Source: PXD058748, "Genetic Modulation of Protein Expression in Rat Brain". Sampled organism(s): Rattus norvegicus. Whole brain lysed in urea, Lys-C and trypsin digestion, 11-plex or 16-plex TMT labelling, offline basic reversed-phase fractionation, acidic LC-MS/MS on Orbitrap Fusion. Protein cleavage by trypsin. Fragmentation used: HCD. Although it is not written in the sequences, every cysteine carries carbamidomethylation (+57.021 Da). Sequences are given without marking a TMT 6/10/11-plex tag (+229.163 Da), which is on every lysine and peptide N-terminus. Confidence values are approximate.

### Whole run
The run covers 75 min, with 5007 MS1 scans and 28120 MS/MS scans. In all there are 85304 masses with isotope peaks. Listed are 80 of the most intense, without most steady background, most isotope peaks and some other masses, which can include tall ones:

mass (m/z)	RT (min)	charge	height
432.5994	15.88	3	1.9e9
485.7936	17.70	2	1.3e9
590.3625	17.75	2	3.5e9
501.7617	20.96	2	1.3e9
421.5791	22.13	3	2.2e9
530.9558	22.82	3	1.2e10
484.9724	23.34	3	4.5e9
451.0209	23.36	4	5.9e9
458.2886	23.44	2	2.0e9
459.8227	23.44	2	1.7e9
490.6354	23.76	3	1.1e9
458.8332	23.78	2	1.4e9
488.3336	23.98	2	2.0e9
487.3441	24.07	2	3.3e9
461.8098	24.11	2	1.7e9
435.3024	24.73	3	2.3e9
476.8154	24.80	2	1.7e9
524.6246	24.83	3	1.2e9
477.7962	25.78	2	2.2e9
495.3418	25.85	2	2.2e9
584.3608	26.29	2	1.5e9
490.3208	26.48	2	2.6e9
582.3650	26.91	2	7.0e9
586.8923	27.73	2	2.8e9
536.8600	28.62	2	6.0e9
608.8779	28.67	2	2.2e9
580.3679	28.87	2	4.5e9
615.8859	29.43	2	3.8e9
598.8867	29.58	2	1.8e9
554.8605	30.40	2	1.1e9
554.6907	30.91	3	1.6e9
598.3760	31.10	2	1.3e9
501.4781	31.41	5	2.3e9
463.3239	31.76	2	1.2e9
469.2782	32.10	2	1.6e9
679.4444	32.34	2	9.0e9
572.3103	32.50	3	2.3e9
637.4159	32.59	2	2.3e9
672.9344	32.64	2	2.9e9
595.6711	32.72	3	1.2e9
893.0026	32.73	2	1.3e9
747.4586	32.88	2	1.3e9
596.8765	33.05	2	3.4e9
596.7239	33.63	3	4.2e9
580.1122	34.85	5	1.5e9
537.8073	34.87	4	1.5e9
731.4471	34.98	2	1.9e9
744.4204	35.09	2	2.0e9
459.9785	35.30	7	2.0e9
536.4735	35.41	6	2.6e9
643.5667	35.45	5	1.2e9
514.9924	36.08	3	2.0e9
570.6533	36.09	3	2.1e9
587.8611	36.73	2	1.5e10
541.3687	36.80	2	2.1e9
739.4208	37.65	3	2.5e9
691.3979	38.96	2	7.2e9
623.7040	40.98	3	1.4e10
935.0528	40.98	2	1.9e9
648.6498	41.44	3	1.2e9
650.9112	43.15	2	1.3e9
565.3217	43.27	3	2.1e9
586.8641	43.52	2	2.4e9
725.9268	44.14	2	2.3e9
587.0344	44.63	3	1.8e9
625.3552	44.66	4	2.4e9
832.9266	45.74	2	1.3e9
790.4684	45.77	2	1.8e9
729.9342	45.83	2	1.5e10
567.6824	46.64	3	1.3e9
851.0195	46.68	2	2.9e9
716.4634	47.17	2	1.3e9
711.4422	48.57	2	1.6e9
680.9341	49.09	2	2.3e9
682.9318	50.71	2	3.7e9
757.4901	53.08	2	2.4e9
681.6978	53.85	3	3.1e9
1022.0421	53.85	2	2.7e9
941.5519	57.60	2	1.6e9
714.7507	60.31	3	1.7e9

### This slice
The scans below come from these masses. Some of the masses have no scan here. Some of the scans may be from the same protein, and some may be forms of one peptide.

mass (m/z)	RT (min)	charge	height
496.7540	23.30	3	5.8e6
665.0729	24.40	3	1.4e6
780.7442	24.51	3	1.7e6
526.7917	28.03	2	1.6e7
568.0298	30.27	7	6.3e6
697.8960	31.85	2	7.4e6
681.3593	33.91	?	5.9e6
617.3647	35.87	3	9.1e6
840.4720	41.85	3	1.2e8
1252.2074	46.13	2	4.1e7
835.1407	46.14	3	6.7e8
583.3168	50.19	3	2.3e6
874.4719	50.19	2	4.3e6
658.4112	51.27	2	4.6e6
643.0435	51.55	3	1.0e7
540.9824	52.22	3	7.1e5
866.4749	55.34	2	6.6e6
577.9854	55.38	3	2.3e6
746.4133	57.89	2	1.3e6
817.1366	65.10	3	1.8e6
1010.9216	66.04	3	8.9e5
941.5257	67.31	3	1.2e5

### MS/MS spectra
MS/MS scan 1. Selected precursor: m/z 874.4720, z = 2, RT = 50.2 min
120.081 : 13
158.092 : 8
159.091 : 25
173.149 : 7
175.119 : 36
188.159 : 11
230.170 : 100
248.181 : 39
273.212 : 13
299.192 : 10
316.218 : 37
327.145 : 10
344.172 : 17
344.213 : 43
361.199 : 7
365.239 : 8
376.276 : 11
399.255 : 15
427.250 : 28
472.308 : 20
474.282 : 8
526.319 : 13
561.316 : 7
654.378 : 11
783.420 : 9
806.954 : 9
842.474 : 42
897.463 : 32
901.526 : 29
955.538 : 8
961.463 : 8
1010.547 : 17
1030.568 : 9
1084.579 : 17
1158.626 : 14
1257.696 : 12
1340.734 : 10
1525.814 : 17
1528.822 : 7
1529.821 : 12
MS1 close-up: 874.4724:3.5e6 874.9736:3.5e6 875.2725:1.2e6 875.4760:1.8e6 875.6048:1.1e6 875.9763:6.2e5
Best match: NM[+15.9949]VQEGGLLSLWR (prob. 99%)
From: Mitochondrial adenyl nucleotide antiporter SLC25A23 (Slc25a23, M0R4V4)
Peaks accounted for: 230.170 (whole tag); 344.213 (b1); 842.474 (precursor-CH4SO++); 316.218 (a1); 175.119 (y1); 897.463 (b7-CH4SO); 901.526 (y8); 427.250 (b2-CH4SO); 159.091 (imm. W); 1010.547 (b8-CH4SO); 344.172 (y2-NH3); 1158.626 (y10); 526.319 (b3-CH4SO); 1257.696 (y11); 654.378 (b4-CH4SO); 1340.734 (y12-CH4SO); 783.420 (b5-CH4SO); 1030.568 (y9); 158.092 (y1-NH3); 961.463 (b7); 474.282 (y3); 561.316 (y4); 361.199 (y2)

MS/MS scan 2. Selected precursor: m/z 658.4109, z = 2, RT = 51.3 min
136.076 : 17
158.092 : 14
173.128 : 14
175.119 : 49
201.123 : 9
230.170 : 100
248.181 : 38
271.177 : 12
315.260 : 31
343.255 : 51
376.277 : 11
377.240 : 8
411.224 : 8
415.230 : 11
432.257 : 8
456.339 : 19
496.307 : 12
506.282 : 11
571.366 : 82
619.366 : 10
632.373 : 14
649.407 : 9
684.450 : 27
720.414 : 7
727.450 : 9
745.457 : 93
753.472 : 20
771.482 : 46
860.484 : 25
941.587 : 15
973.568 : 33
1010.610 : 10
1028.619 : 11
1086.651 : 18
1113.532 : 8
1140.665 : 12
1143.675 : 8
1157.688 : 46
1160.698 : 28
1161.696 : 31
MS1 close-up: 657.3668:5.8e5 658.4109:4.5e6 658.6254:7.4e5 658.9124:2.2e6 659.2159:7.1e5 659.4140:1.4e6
Best match: LIDISIGSLR (prob. 99%)
From: Kinase suppressor of ras 1 (Ksr1, A0A8I6AAT0)
Peaks accounted for: 230.170 (whole tag); 745.457 (y7); 571.366 (b3); 343.255 (b1); 175.119 (y1); 771.482 (b5); 973.568 (y9); 315.260 (a1); 684.450 (b4); 860.484 (y8); 753.472 (b5-H2O); 456.339 (b2); 941.587 (b7); 173.128 (int. IS-CO); 158.092 (y1-NH3); 632.373 (y6); 271.177 (y2-NH3); 415.230 (y4-NH3); 1028.619 (b8); 1010.610 (b8-H2O); 727.450 (y7-H2O); 201.123 (int. IS); 649.407 (precursor-H2O++); 432.257 (y4)

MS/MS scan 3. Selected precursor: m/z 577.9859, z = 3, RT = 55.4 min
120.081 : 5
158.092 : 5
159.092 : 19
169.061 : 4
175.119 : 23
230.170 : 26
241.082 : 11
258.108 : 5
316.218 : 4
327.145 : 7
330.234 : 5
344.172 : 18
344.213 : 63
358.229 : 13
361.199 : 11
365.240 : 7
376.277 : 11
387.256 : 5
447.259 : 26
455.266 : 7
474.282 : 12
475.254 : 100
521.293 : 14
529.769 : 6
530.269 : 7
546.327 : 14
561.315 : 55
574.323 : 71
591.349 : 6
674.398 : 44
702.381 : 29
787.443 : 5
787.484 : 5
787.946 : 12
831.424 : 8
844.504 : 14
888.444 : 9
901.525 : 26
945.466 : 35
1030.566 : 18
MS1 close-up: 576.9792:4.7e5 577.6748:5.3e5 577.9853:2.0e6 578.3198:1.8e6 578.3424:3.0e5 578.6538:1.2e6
Compared with scan 1, the neutral mass is about 15.99 Da lighter. The peaks in common include that scan's b1, y1, y2, y3, y4, y8 and y9. Moved by the same mass: that scan's b7 to 945.466.
Best match: NMVQEGGLLSLWR (prob. 99%)
From: Mitochondrial adenyl nucleotide antiporter SLC25A23 (Slc25a23, M0R4V4)
Peaks accounted for: 475.254 (b2); 574.323 (b3); 344.213 (b1); 561.315 (y4); 674.398 (y5); 945.466 (b7); 702.381 (b4); 901.525 (y8); 230.170 (whole tag); 447.259 (a2); 175.119 (y1); 159.092 (imm. W); 344.172 (y2-NH3); 1030.566 (y9); 844.504 (y7); 546.327 (a3); 474.282 (y3); 361.199 (y2); 888.444 (b6); 831.424 (b5); 258.108 (int. QE); 787.484 (y6); 158.092 (y1-NH3); 316.218 (a1)

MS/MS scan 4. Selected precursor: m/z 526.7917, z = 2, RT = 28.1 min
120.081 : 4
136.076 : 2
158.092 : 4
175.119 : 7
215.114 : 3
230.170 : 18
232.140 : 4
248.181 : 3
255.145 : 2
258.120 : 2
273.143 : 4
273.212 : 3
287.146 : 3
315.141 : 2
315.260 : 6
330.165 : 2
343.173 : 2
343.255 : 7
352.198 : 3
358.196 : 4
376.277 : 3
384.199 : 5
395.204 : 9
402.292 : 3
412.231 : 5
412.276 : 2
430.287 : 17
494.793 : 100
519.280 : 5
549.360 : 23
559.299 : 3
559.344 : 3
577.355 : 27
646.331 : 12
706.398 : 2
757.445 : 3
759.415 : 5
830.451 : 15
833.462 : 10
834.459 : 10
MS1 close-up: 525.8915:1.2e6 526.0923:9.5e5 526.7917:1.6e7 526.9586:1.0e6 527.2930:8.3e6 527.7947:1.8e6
Best match: LSFPM[+15.9949]GR (prob. 98%)
From: Synaptojanin-1 (Synj1, Q62910)
Peaks accounted for: 494.793 (precursor-CH4SO++); 577.355 (b3); 549.360 (a3); 230.170 (whole tag); 430.287 (b2); 646.331 (y6-CH4SO); 175.119 (y1); 343.255 (b1); 315.260 (a1); 412.231 (y4-CH4SO); 158.092 (y1-NH3); 232.140 (y2); 120.081 (imm. F); 402.292 (a2); 559.344 (b3-H2O); 757.445 (b5-CH4SO); 559.299 (y5-CH4SO); 215.114 (y2-NH3); 412.276 (b2-H2O)

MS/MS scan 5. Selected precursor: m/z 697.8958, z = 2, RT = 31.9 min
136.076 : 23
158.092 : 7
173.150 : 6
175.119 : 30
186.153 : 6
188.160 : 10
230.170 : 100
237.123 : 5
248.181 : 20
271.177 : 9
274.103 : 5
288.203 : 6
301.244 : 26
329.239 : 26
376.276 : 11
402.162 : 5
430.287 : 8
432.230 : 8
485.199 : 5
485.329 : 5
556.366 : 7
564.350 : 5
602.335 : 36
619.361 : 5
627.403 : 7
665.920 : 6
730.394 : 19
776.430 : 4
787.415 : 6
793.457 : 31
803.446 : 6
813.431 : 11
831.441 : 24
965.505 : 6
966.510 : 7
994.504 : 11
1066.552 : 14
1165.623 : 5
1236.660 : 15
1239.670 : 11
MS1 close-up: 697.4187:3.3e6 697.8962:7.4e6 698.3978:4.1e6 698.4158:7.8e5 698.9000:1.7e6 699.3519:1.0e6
Best match: VTGDQTYLLR (prob. 99%)
From: LanC like glutathione S-transferase 2 (Lancl2, A0ABK0LJ32)
Peaks accounted for: 230.170 (whole tag); 602.335 (b4); 793.457 (y6); 175.119 (y1); 301.244 (a1); 329.239 (b1); 831.441 (b6); 136.076 (imm. Y); 730.394 (b5); 1066.552 (y9); 994.504 (b7); 813.431 (b6-H2O); 271.177 (y2-NH3); 430.287 (b2); 966.510 (a7); 158.092 (y1-NH3); 288.203 (y2); 803.446 (a6); 965.505 (y8); 564.350 (y4); 402.162 (int. TGDQ); 274.103 (int. TGD); 776.430 (y6-NH3)

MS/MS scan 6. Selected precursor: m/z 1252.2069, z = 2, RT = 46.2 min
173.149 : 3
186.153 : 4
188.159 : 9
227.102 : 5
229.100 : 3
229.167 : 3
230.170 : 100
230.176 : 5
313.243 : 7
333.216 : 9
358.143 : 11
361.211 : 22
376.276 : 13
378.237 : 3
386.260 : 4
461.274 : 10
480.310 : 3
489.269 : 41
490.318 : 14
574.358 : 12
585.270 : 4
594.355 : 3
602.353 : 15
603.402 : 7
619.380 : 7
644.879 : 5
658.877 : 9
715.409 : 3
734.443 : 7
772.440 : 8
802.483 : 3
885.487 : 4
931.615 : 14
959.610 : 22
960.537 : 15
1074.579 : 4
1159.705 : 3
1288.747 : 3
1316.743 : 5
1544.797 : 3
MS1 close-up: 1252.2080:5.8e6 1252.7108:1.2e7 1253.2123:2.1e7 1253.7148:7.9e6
Best match: MQLKPMEINPEMLNK (prob. 99%)
From: Ubiquitin carboxyl-terminal hydrolase isozyme L1 (Uchl1, Q00981)
Peaks accounted for: 230.170 (whole tag); 489.269 (b2); 361.211 (b1); 959.610 (b4); 960.537 (y6); 602.353 (b3); 931.615 (a4); 490.318 (y2); 376.276 (y1); 574.358 (a3); 358.143 (int. PME); 461.274 (a2); 333.216 (a1); 658.877 (b7++); 772.440 (b9++); 603.402 (y3); 734.443 (y4); 1316.743 (b7); 227.102 (int. PE); 1074.579 (y7); 585.270 (int. PMEIN); 885.487 (b11++); 1288.747 (a7); 1544.797 (y11); 229.100 (int. PM)

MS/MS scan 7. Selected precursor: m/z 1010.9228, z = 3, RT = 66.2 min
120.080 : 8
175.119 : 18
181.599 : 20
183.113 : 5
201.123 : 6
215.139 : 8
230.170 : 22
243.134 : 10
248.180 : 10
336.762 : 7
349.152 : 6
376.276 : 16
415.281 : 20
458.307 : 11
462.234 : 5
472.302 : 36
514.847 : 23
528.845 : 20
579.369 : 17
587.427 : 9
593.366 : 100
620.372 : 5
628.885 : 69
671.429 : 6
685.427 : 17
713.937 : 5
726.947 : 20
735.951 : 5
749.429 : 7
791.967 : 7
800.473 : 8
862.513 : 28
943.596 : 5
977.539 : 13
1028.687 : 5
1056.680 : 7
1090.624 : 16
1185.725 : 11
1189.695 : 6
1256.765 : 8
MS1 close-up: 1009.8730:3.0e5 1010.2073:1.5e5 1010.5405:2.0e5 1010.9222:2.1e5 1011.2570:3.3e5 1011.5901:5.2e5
Best match: KIENLEALTELEVLDISFNLLR (prob. 99%)
From: Protein phosphatase 1 regulatory subunit 7 (Ppp1r7, Q5HZV9)
Peaks accounted for: 593.366 (b6++); 628.885 (b7++); 472.302 (b4++); 862.513 (y7); 230.170 (whole tag); 528.845 (b5++); 726.947 (b9-H2O++); 415.281 (b3++); 175.119 (y1); 685.427 (b8++); 1090.624 (y9); 977.539 (y8); 1185.725 (b6); 243.134 (int. IE); 587.427 (b1); 800.473 (b10++); 215.139 (int. LT); 120.080 (imm. F); 1256.765 (b7); 1056.680 (b5); 749.429 (y6); 349.152 (int. SFN); 1189.695 (y10); 201.123 (int. IS); 620.372 (b7-NH3++); 735.951 (b9++); 462.234 (int. ISFN); 943.596 (b4); 183.113 (int. IS-H2O); 1028.687 (a5)

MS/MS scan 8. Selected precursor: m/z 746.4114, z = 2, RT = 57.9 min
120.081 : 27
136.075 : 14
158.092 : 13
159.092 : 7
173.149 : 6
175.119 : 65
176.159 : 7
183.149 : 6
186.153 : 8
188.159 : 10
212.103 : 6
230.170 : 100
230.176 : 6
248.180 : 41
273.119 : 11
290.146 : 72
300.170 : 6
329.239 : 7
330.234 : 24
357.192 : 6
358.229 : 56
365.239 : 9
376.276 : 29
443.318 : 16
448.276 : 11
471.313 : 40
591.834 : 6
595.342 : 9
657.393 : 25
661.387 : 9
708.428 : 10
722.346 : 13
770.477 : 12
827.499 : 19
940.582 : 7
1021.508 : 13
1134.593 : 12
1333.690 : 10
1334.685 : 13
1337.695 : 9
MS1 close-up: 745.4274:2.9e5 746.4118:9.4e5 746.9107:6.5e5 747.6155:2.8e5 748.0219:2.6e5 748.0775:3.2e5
Best match: QIWLGLFDDR (prob. 99%)
From: Arf-GAP domain and FG repeat-containing protein 1 (Agfg1, Q4KLH5)
Peaks accounted for: 230.170 (whole tag); 290.146 (y2); 175.119 (y1); 358.229 (b1); 471.313 (b2); 120.081 (imm. F); 657.393 (b3); 330.234 (a1); 827.499 (b5); 443.318 (a2); 722.346 (y6); 1021.508 (y8); 158.092 (y1-NH3); 1134.593 (y9); 770.477 (b4); 273.119 (y2-NH3); 159.092 (imm. W); 940.582 (b6); 300.170 (int. IW); 357.192 (int. WLG)

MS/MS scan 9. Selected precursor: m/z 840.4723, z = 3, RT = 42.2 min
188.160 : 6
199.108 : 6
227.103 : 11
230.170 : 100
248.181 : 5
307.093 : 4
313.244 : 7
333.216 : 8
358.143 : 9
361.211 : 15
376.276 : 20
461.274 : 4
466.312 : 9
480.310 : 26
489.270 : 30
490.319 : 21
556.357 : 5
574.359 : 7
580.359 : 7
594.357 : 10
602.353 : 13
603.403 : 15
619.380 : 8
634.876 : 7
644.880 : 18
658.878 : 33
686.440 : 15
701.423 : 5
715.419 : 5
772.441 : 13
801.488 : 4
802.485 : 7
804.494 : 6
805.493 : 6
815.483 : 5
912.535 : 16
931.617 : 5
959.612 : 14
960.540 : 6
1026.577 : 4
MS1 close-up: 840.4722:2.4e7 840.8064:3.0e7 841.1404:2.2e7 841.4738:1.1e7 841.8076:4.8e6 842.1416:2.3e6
Against scan 6, the neutral mass is about 16.00 Da heavier. The peaks in common include that scan's b2, b3, b4, b7++, b9++, y1, y2 and y3.
Best match: MQLKPMEINPEM[+15.9949]LNK (prob. 99%)
From: Ubiquitin carboxyl-terminal hydrolase isozyme L1 (Uchl1, Q00981)
Peaks accounted for: 230.170 (whole tag); 658.878 (b7++); 489.270 (b2); 480.310 (b4++); 490.319 (y2); 376.276 (y1); 912.535 (y6-CH4SO); 686.440 (y4-CH4SO); 361.211 (b1); 603.403 (y3); 959.612 (b4); 772.441 (b9++); 602.353 (b3); 227.103 (int. PE); 594.357 (b6++); 358.143 (int. PME); 333.216 (a1); 574.359 (a3); 199.108 (int. PE-CO); 715.419 (b8++); 815.483 (y5-CH4SO); 931.617 (a4); 461.274 (a2); 1026.577 (y7-CH4SO)

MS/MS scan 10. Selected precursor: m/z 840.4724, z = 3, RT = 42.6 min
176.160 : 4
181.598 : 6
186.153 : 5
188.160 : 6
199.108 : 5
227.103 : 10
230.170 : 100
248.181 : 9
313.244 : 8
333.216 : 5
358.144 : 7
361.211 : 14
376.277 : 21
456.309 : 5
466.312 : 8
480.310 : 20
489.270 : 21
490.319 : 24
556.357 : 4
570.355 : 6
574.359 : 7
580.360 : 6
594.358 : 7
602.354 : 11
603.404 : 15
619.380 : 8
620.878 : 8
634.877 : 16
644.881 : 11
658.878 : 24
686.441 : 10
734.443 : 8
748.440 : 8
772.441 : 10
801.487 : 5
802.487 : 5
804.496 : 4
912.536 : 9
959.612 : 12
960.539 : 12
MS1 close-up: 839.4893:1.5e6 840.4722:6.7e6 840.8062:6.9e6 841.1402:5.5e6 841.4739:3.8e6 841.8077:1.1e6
The same precursor as scan 9 and at about the same time. A modification may sit on another residue here, which would move the fragments between the two sites. Recurring here: that scan's b1, b2, b3, b4, b4++, y1, y2 and y3.
Best match: MQLKPM[+15.9949]EINPEMLNK (prob. 65%); MQLKPMEINPEM[+15.9949]LNK (prob. 35%)
Same sequence; the site is what is uncertain.
From: Ubiquitin carboxyl-terminal hydrolase isozyme L1 (Uchl1, Q00981)
Peaks accounted for (top candidate): 230.170 (whole tag); 490.319 (y2); 489.270 (b2); 376.277 (y1); 480.310 (b4++); 603.404 (y3); 361.211 (b1); 960.539 (y6); 959.612 (b4); 602.354 (b3); 734.443 (y4); 574.359 (a3); 358.144 (int. PEM); 333.216 (a1)

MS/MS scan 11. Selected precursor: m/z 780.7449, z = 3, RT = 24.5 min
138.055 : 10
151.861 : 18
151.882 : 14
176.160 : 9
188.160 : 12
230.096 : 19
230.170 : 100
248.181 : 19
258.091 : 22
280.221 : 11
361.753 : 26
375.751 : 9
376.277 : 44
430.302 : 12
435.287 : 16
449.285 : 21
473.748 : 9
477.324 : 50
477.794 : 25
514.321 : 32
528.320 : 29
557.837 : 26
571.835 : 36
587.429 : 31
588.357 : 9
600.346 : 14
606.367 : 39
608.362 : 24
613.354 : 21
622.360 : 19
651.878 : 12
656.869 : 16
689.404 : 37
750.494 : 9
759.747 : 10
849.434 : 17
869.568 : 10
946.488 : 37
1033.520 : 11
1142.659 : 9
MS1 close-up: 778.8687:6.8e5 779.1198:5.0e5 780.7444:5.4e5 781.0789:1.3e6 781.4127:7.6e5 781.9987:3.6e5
Best match: KYFGTSTSPCM[+15.9949]ETK (prob. 99%)
From: Zinc transporter ZIP12 (Slc39a12, A0ABK0LAK9)
Peaks accounted for: 230.170 (whole tag); 477.324 (y2); 376.277 (y1); 606.367 (y3); 946.488 (y6-CH4SO); 689.404 (y4-CH4SO); 571.835 (b6++); 587.429 (b1); 528.320 (b5++); 477.794 (b4++); 258.091 (int. PC); 449.285 (b3++); 613.354 (b7-H2O++); 230.096 (int. PC-CO); 622.360 (b7++); 849.434 (y5-CH4SO); 656.869 (b8-H2O++); 1033.520 (y7-CH4SO); 869.568 (a3); 750.494 (b2); 375.751 (b2++); 1142.659 (b6); 588.357 (y3-H2O)

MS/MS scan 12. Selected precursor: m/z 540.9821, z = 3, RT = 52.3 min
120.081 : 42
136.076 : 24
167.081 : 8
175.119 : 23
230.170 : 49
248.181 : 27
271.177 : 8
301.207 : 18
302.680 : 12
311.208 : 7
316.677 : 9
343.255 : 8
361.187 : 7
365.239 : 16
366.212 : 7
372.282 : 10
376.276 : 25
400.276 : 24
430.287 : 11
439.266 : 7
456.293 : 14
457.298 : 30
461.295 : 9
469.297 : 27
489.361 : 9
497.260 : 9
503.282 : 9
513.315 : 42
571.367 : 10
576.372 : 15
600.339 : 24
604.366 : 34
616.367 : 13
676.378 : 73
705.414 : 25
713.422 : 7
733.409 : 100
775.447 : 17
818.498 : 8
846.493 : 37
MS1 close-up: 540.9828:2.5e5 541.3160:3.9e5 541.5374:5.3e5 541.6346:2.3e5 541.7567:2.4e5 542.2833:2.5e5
Best match: GLGFELVYGPAIR (prob. 99%)
From: Ribonuclease P/MRP subunit p30 (Rpp30, A0A8I6AG83)
Peaks accounted for: 733.409 (b5); 676.378 (y6); 230.170 (whole tag); 513.315 (y5); 120.081 (imm. F); 846.493 (b6); 604.366 (b4); 457.298 (b3); 705.414 (a5); 400.276 (b2); 136.076 (imm. Y); 175.119 (y1); 775.447 (y7); 576.372 (a4); 456.293 (y4); 372.282 (a2); 271.177 (y2-NH3); 818.498 (a6); 439.266 (y4-NH3)

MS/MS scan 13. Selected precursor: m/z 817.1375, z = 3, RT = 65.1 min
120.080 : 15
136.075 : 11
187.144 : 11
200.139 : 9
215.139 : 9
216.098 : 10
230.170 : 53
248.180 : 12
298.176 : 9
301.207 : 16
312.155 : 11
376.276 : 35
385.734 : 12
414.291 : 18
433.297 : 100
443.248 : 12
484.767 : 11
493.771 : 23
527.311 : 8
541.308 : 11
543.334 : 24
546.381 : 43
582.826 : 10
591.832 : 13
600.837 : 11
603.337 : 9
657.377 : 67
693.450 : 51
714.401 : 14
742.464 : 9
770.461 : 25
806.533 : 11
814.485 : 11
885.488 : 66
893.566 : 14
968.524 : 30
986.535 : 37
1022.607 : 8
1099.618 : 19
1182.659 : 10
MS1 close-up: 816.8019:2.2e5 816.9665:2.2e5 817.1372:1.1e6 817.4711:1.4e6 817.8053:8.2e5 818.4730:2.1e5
Best match: AIENIDTLTNLESLFLGK (prob. 99%)
From: Protein phosphatase 1 regulatory subunit 7 (Ppp1r7, Q5HZV9)
Peaks accounted for: 433.297 (y2); 657.377 (b4); 885.488 (b6); 230.170 (whole tag); 693.450 (y4); 546.381 (y3); 986.535 (b7); 376.276 (y1); 968.524 (b7-H2O); 770.461 (b5); 543.334 (b3); 1099.618 (b8); 414.291 (b2); 301.207 (b1); 120.080 (imm. F); 893.566 (y6); 443.248 (int. IDTL); 187.144 (int. TL-CO); 806.533 (y5); 1182.659 (b9-H2O); 216.098 (int. TN); 215.139 (int. TL); 742.464 (a5); 1022.607 (y7)

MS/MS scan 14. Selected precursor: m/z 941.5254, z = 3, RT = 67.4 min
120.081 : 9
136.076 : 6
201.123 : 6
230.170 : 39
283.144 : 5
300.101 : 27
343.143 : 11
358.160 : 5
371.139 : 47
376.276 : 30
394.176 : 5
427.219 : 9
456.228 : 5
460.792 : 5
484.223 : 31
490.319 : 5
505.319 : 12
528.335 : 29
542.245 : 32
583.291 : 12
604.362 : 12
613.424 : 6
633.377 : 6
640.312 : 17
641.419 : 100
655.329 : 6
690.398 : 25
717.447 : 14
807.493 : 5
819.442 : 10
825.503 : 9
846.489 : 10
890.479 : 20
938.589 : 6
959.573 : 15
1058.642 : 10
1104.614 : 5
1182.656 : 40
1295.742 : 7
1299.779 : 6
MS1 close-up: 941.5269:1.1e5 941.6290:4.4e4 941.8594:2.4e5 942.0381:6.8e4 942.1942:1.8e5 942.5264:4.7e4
Best match: QGLLPSLEDLLFYTIAEGQEK (prob. 99%)
From: Glutaminase kidney isoform, mitochondrial (Gls, P13264)
Peaks accounted for: 641.419 (b4); 1182.656 (b9); 230.170 (whole tag); 542.245 (int. PSLED); 376.276 (y1); 528.335 (b3); 690.398 (y4); 890.479 (y6); 505.319 (y2); 819.442 (y5); 120.081 (imm. F); 427.219 (int. PSLE); 825.503 (b6); 1295.742 (b10); 655.329 (int. PSLEDL); 613.424 (a4); 938.589 (b7); 201.123 (int. SL); 633.377 (y3); 136.076 (imm. Y); 358.160 (int. LED); 807.493 (b6-H2O); 1104.614 (y8)

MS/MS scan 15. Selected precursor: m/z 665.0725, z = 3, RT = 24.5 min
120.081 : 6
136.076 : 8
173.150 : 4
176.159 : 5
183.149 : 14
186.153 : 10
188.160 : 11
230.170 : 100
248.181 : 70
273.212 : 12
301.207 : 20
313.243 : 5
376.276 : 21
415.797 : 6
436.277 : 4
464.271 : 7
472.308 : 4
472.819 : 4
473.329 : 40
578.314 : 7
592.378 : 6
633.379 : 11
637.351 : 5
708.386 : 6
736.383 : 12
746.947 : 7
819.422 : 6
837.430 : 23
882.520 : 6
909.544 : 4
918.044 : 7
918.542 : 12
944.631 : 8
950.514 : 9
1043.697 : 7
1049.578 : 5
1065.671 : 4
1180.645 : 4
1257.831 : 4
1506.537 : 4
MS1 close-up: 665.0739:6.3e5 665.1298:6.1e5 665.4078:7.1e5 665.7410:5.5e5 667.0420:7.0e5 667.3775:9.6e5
Best match: AYGGSATIVNKPK (prob. 99%)
From: Transmembrane and coiled-coil domain family 3 (Tmcc3, A0ABK0LNJ4)
Peaks accounted for: 230.170 (whole tag); 473.329 (y2); 837.430 (b7); 376.276 (y1); 301.207 (b1); 736.383 (b6); 273.212 (a1); 950.514 (b8); 136.076 (imm. Y); 944.631 (y4); 1043.697 (y5); 578.314 (b4); 464.271 (b2); 819.422 (b7-H2O); 415.797 (y3++); 708.386 (a6); 1049.578 (b9); 472.819 (y4++); 436.277 (a2); 1257.831 (y7)

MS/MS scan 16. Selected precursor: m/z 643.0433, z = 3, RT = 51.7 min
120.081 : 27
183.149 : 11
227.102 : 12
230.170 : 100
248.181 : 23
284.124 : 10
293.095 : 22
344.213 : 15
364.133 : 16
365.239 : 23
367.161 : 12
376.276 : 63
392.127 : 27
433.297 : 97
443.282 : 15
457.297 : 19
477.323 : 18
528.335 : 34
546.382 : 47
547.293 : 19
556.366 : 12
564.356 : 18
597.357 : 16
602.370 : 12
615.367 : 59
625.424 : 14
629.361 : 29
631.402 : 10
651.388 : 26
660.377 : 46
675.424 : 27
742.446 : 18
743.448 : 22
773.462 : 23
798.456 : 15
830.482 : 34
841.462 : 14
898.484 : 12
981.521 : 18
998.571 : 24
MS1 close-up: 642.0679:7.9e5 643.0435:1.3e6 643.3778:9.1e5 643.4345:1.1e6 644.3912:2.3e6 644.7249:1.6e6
Best match: ETSIIGVSLFSSTK (prob. 99%)
From: Quinone oxidoreductase (Cryz, Q6AYT0)
Peaks accounted for: 230.170 (whole tag); 376.276 (y1); 660.377 (b4); 830.482 (b6); 120.081 (imm. F); 651.388 (y4); 998.571 (y7); 773.462 (b5); 547.293 (b3); 477.323 (y2); 564.356 (y3); 798.456 (y5)

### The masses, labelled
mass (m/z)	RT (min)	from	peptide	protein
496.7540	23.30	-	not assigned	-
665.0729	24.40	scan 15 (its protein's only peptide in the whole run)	AYGGSATIVNKPK	Tmcc3 (rests on one peptide)
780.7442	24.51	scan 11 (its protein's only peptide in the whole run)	KYFGTSTSPCM[+15.9949]ETK	Slc39a12 (rests on one peptide)
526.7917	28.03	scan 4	LSFPM[+15.9949]GR	Synj1
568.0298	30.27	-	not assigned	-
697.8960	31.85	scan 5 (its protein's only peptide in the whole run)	VTGDQTYLLR	Lancl2 (rests on one peptide)
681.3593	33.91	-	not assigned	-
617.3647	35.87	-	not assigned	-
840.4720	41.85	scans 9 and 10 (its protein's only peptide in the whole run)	MQLKPMEINPEM[+15.9949]LNK	Uchl1 (rests on one peptide)
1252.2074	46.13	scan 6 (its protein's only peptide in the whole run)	MQLKPMEINPEMLNK	Uchl1 (rests on one peptide)
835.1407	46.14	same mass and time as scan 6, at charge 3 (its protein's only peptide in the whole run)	MQLKPMEINPEMLNK	Uchl1 (rests on one peptide)
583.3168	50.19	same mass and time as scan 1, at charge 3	NM[+15.9949]VQEGGLLSLWR	Slc25a23
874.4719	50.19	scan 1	NM[+15.9949]VQEGGLLSLWR	Slc25a23
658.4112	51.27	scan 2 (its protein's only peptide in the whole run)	LIDISIGSLR	Ksr1 (rests on one peptide)
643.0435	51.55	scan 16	ETSIIGVSLFSSTK	Cryz
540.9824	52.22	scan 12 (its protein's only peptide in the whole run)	GLGFELVYGPAIR	Rpp30 (rests on one peptide)
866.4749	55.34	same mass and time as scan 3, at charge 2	NMVQEGGLLSLWR	Slc25a23
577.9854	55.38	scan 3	NMVQEGGLLSLWR	Slc25a23
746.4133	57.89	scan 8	QIWLGLFDDR	Agfg1
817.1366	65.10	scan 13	AIENIDTLTNLESLFLGK	Ppp1r7
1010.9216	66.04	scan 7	KIENLEALTELEVLDISFNLLR	Ppp1r7
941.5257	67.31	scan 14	QGLLPSLEDLLFYTIAEGQEK	Gls

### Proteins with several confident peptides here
- Scans 7 and 13: 2 peptides of Protein phosphatase 1 regulatory subunit 7 (Ppp1r7, Q5HZV9). These scans cover residues 134-155 and 200-217 of its 360 residues.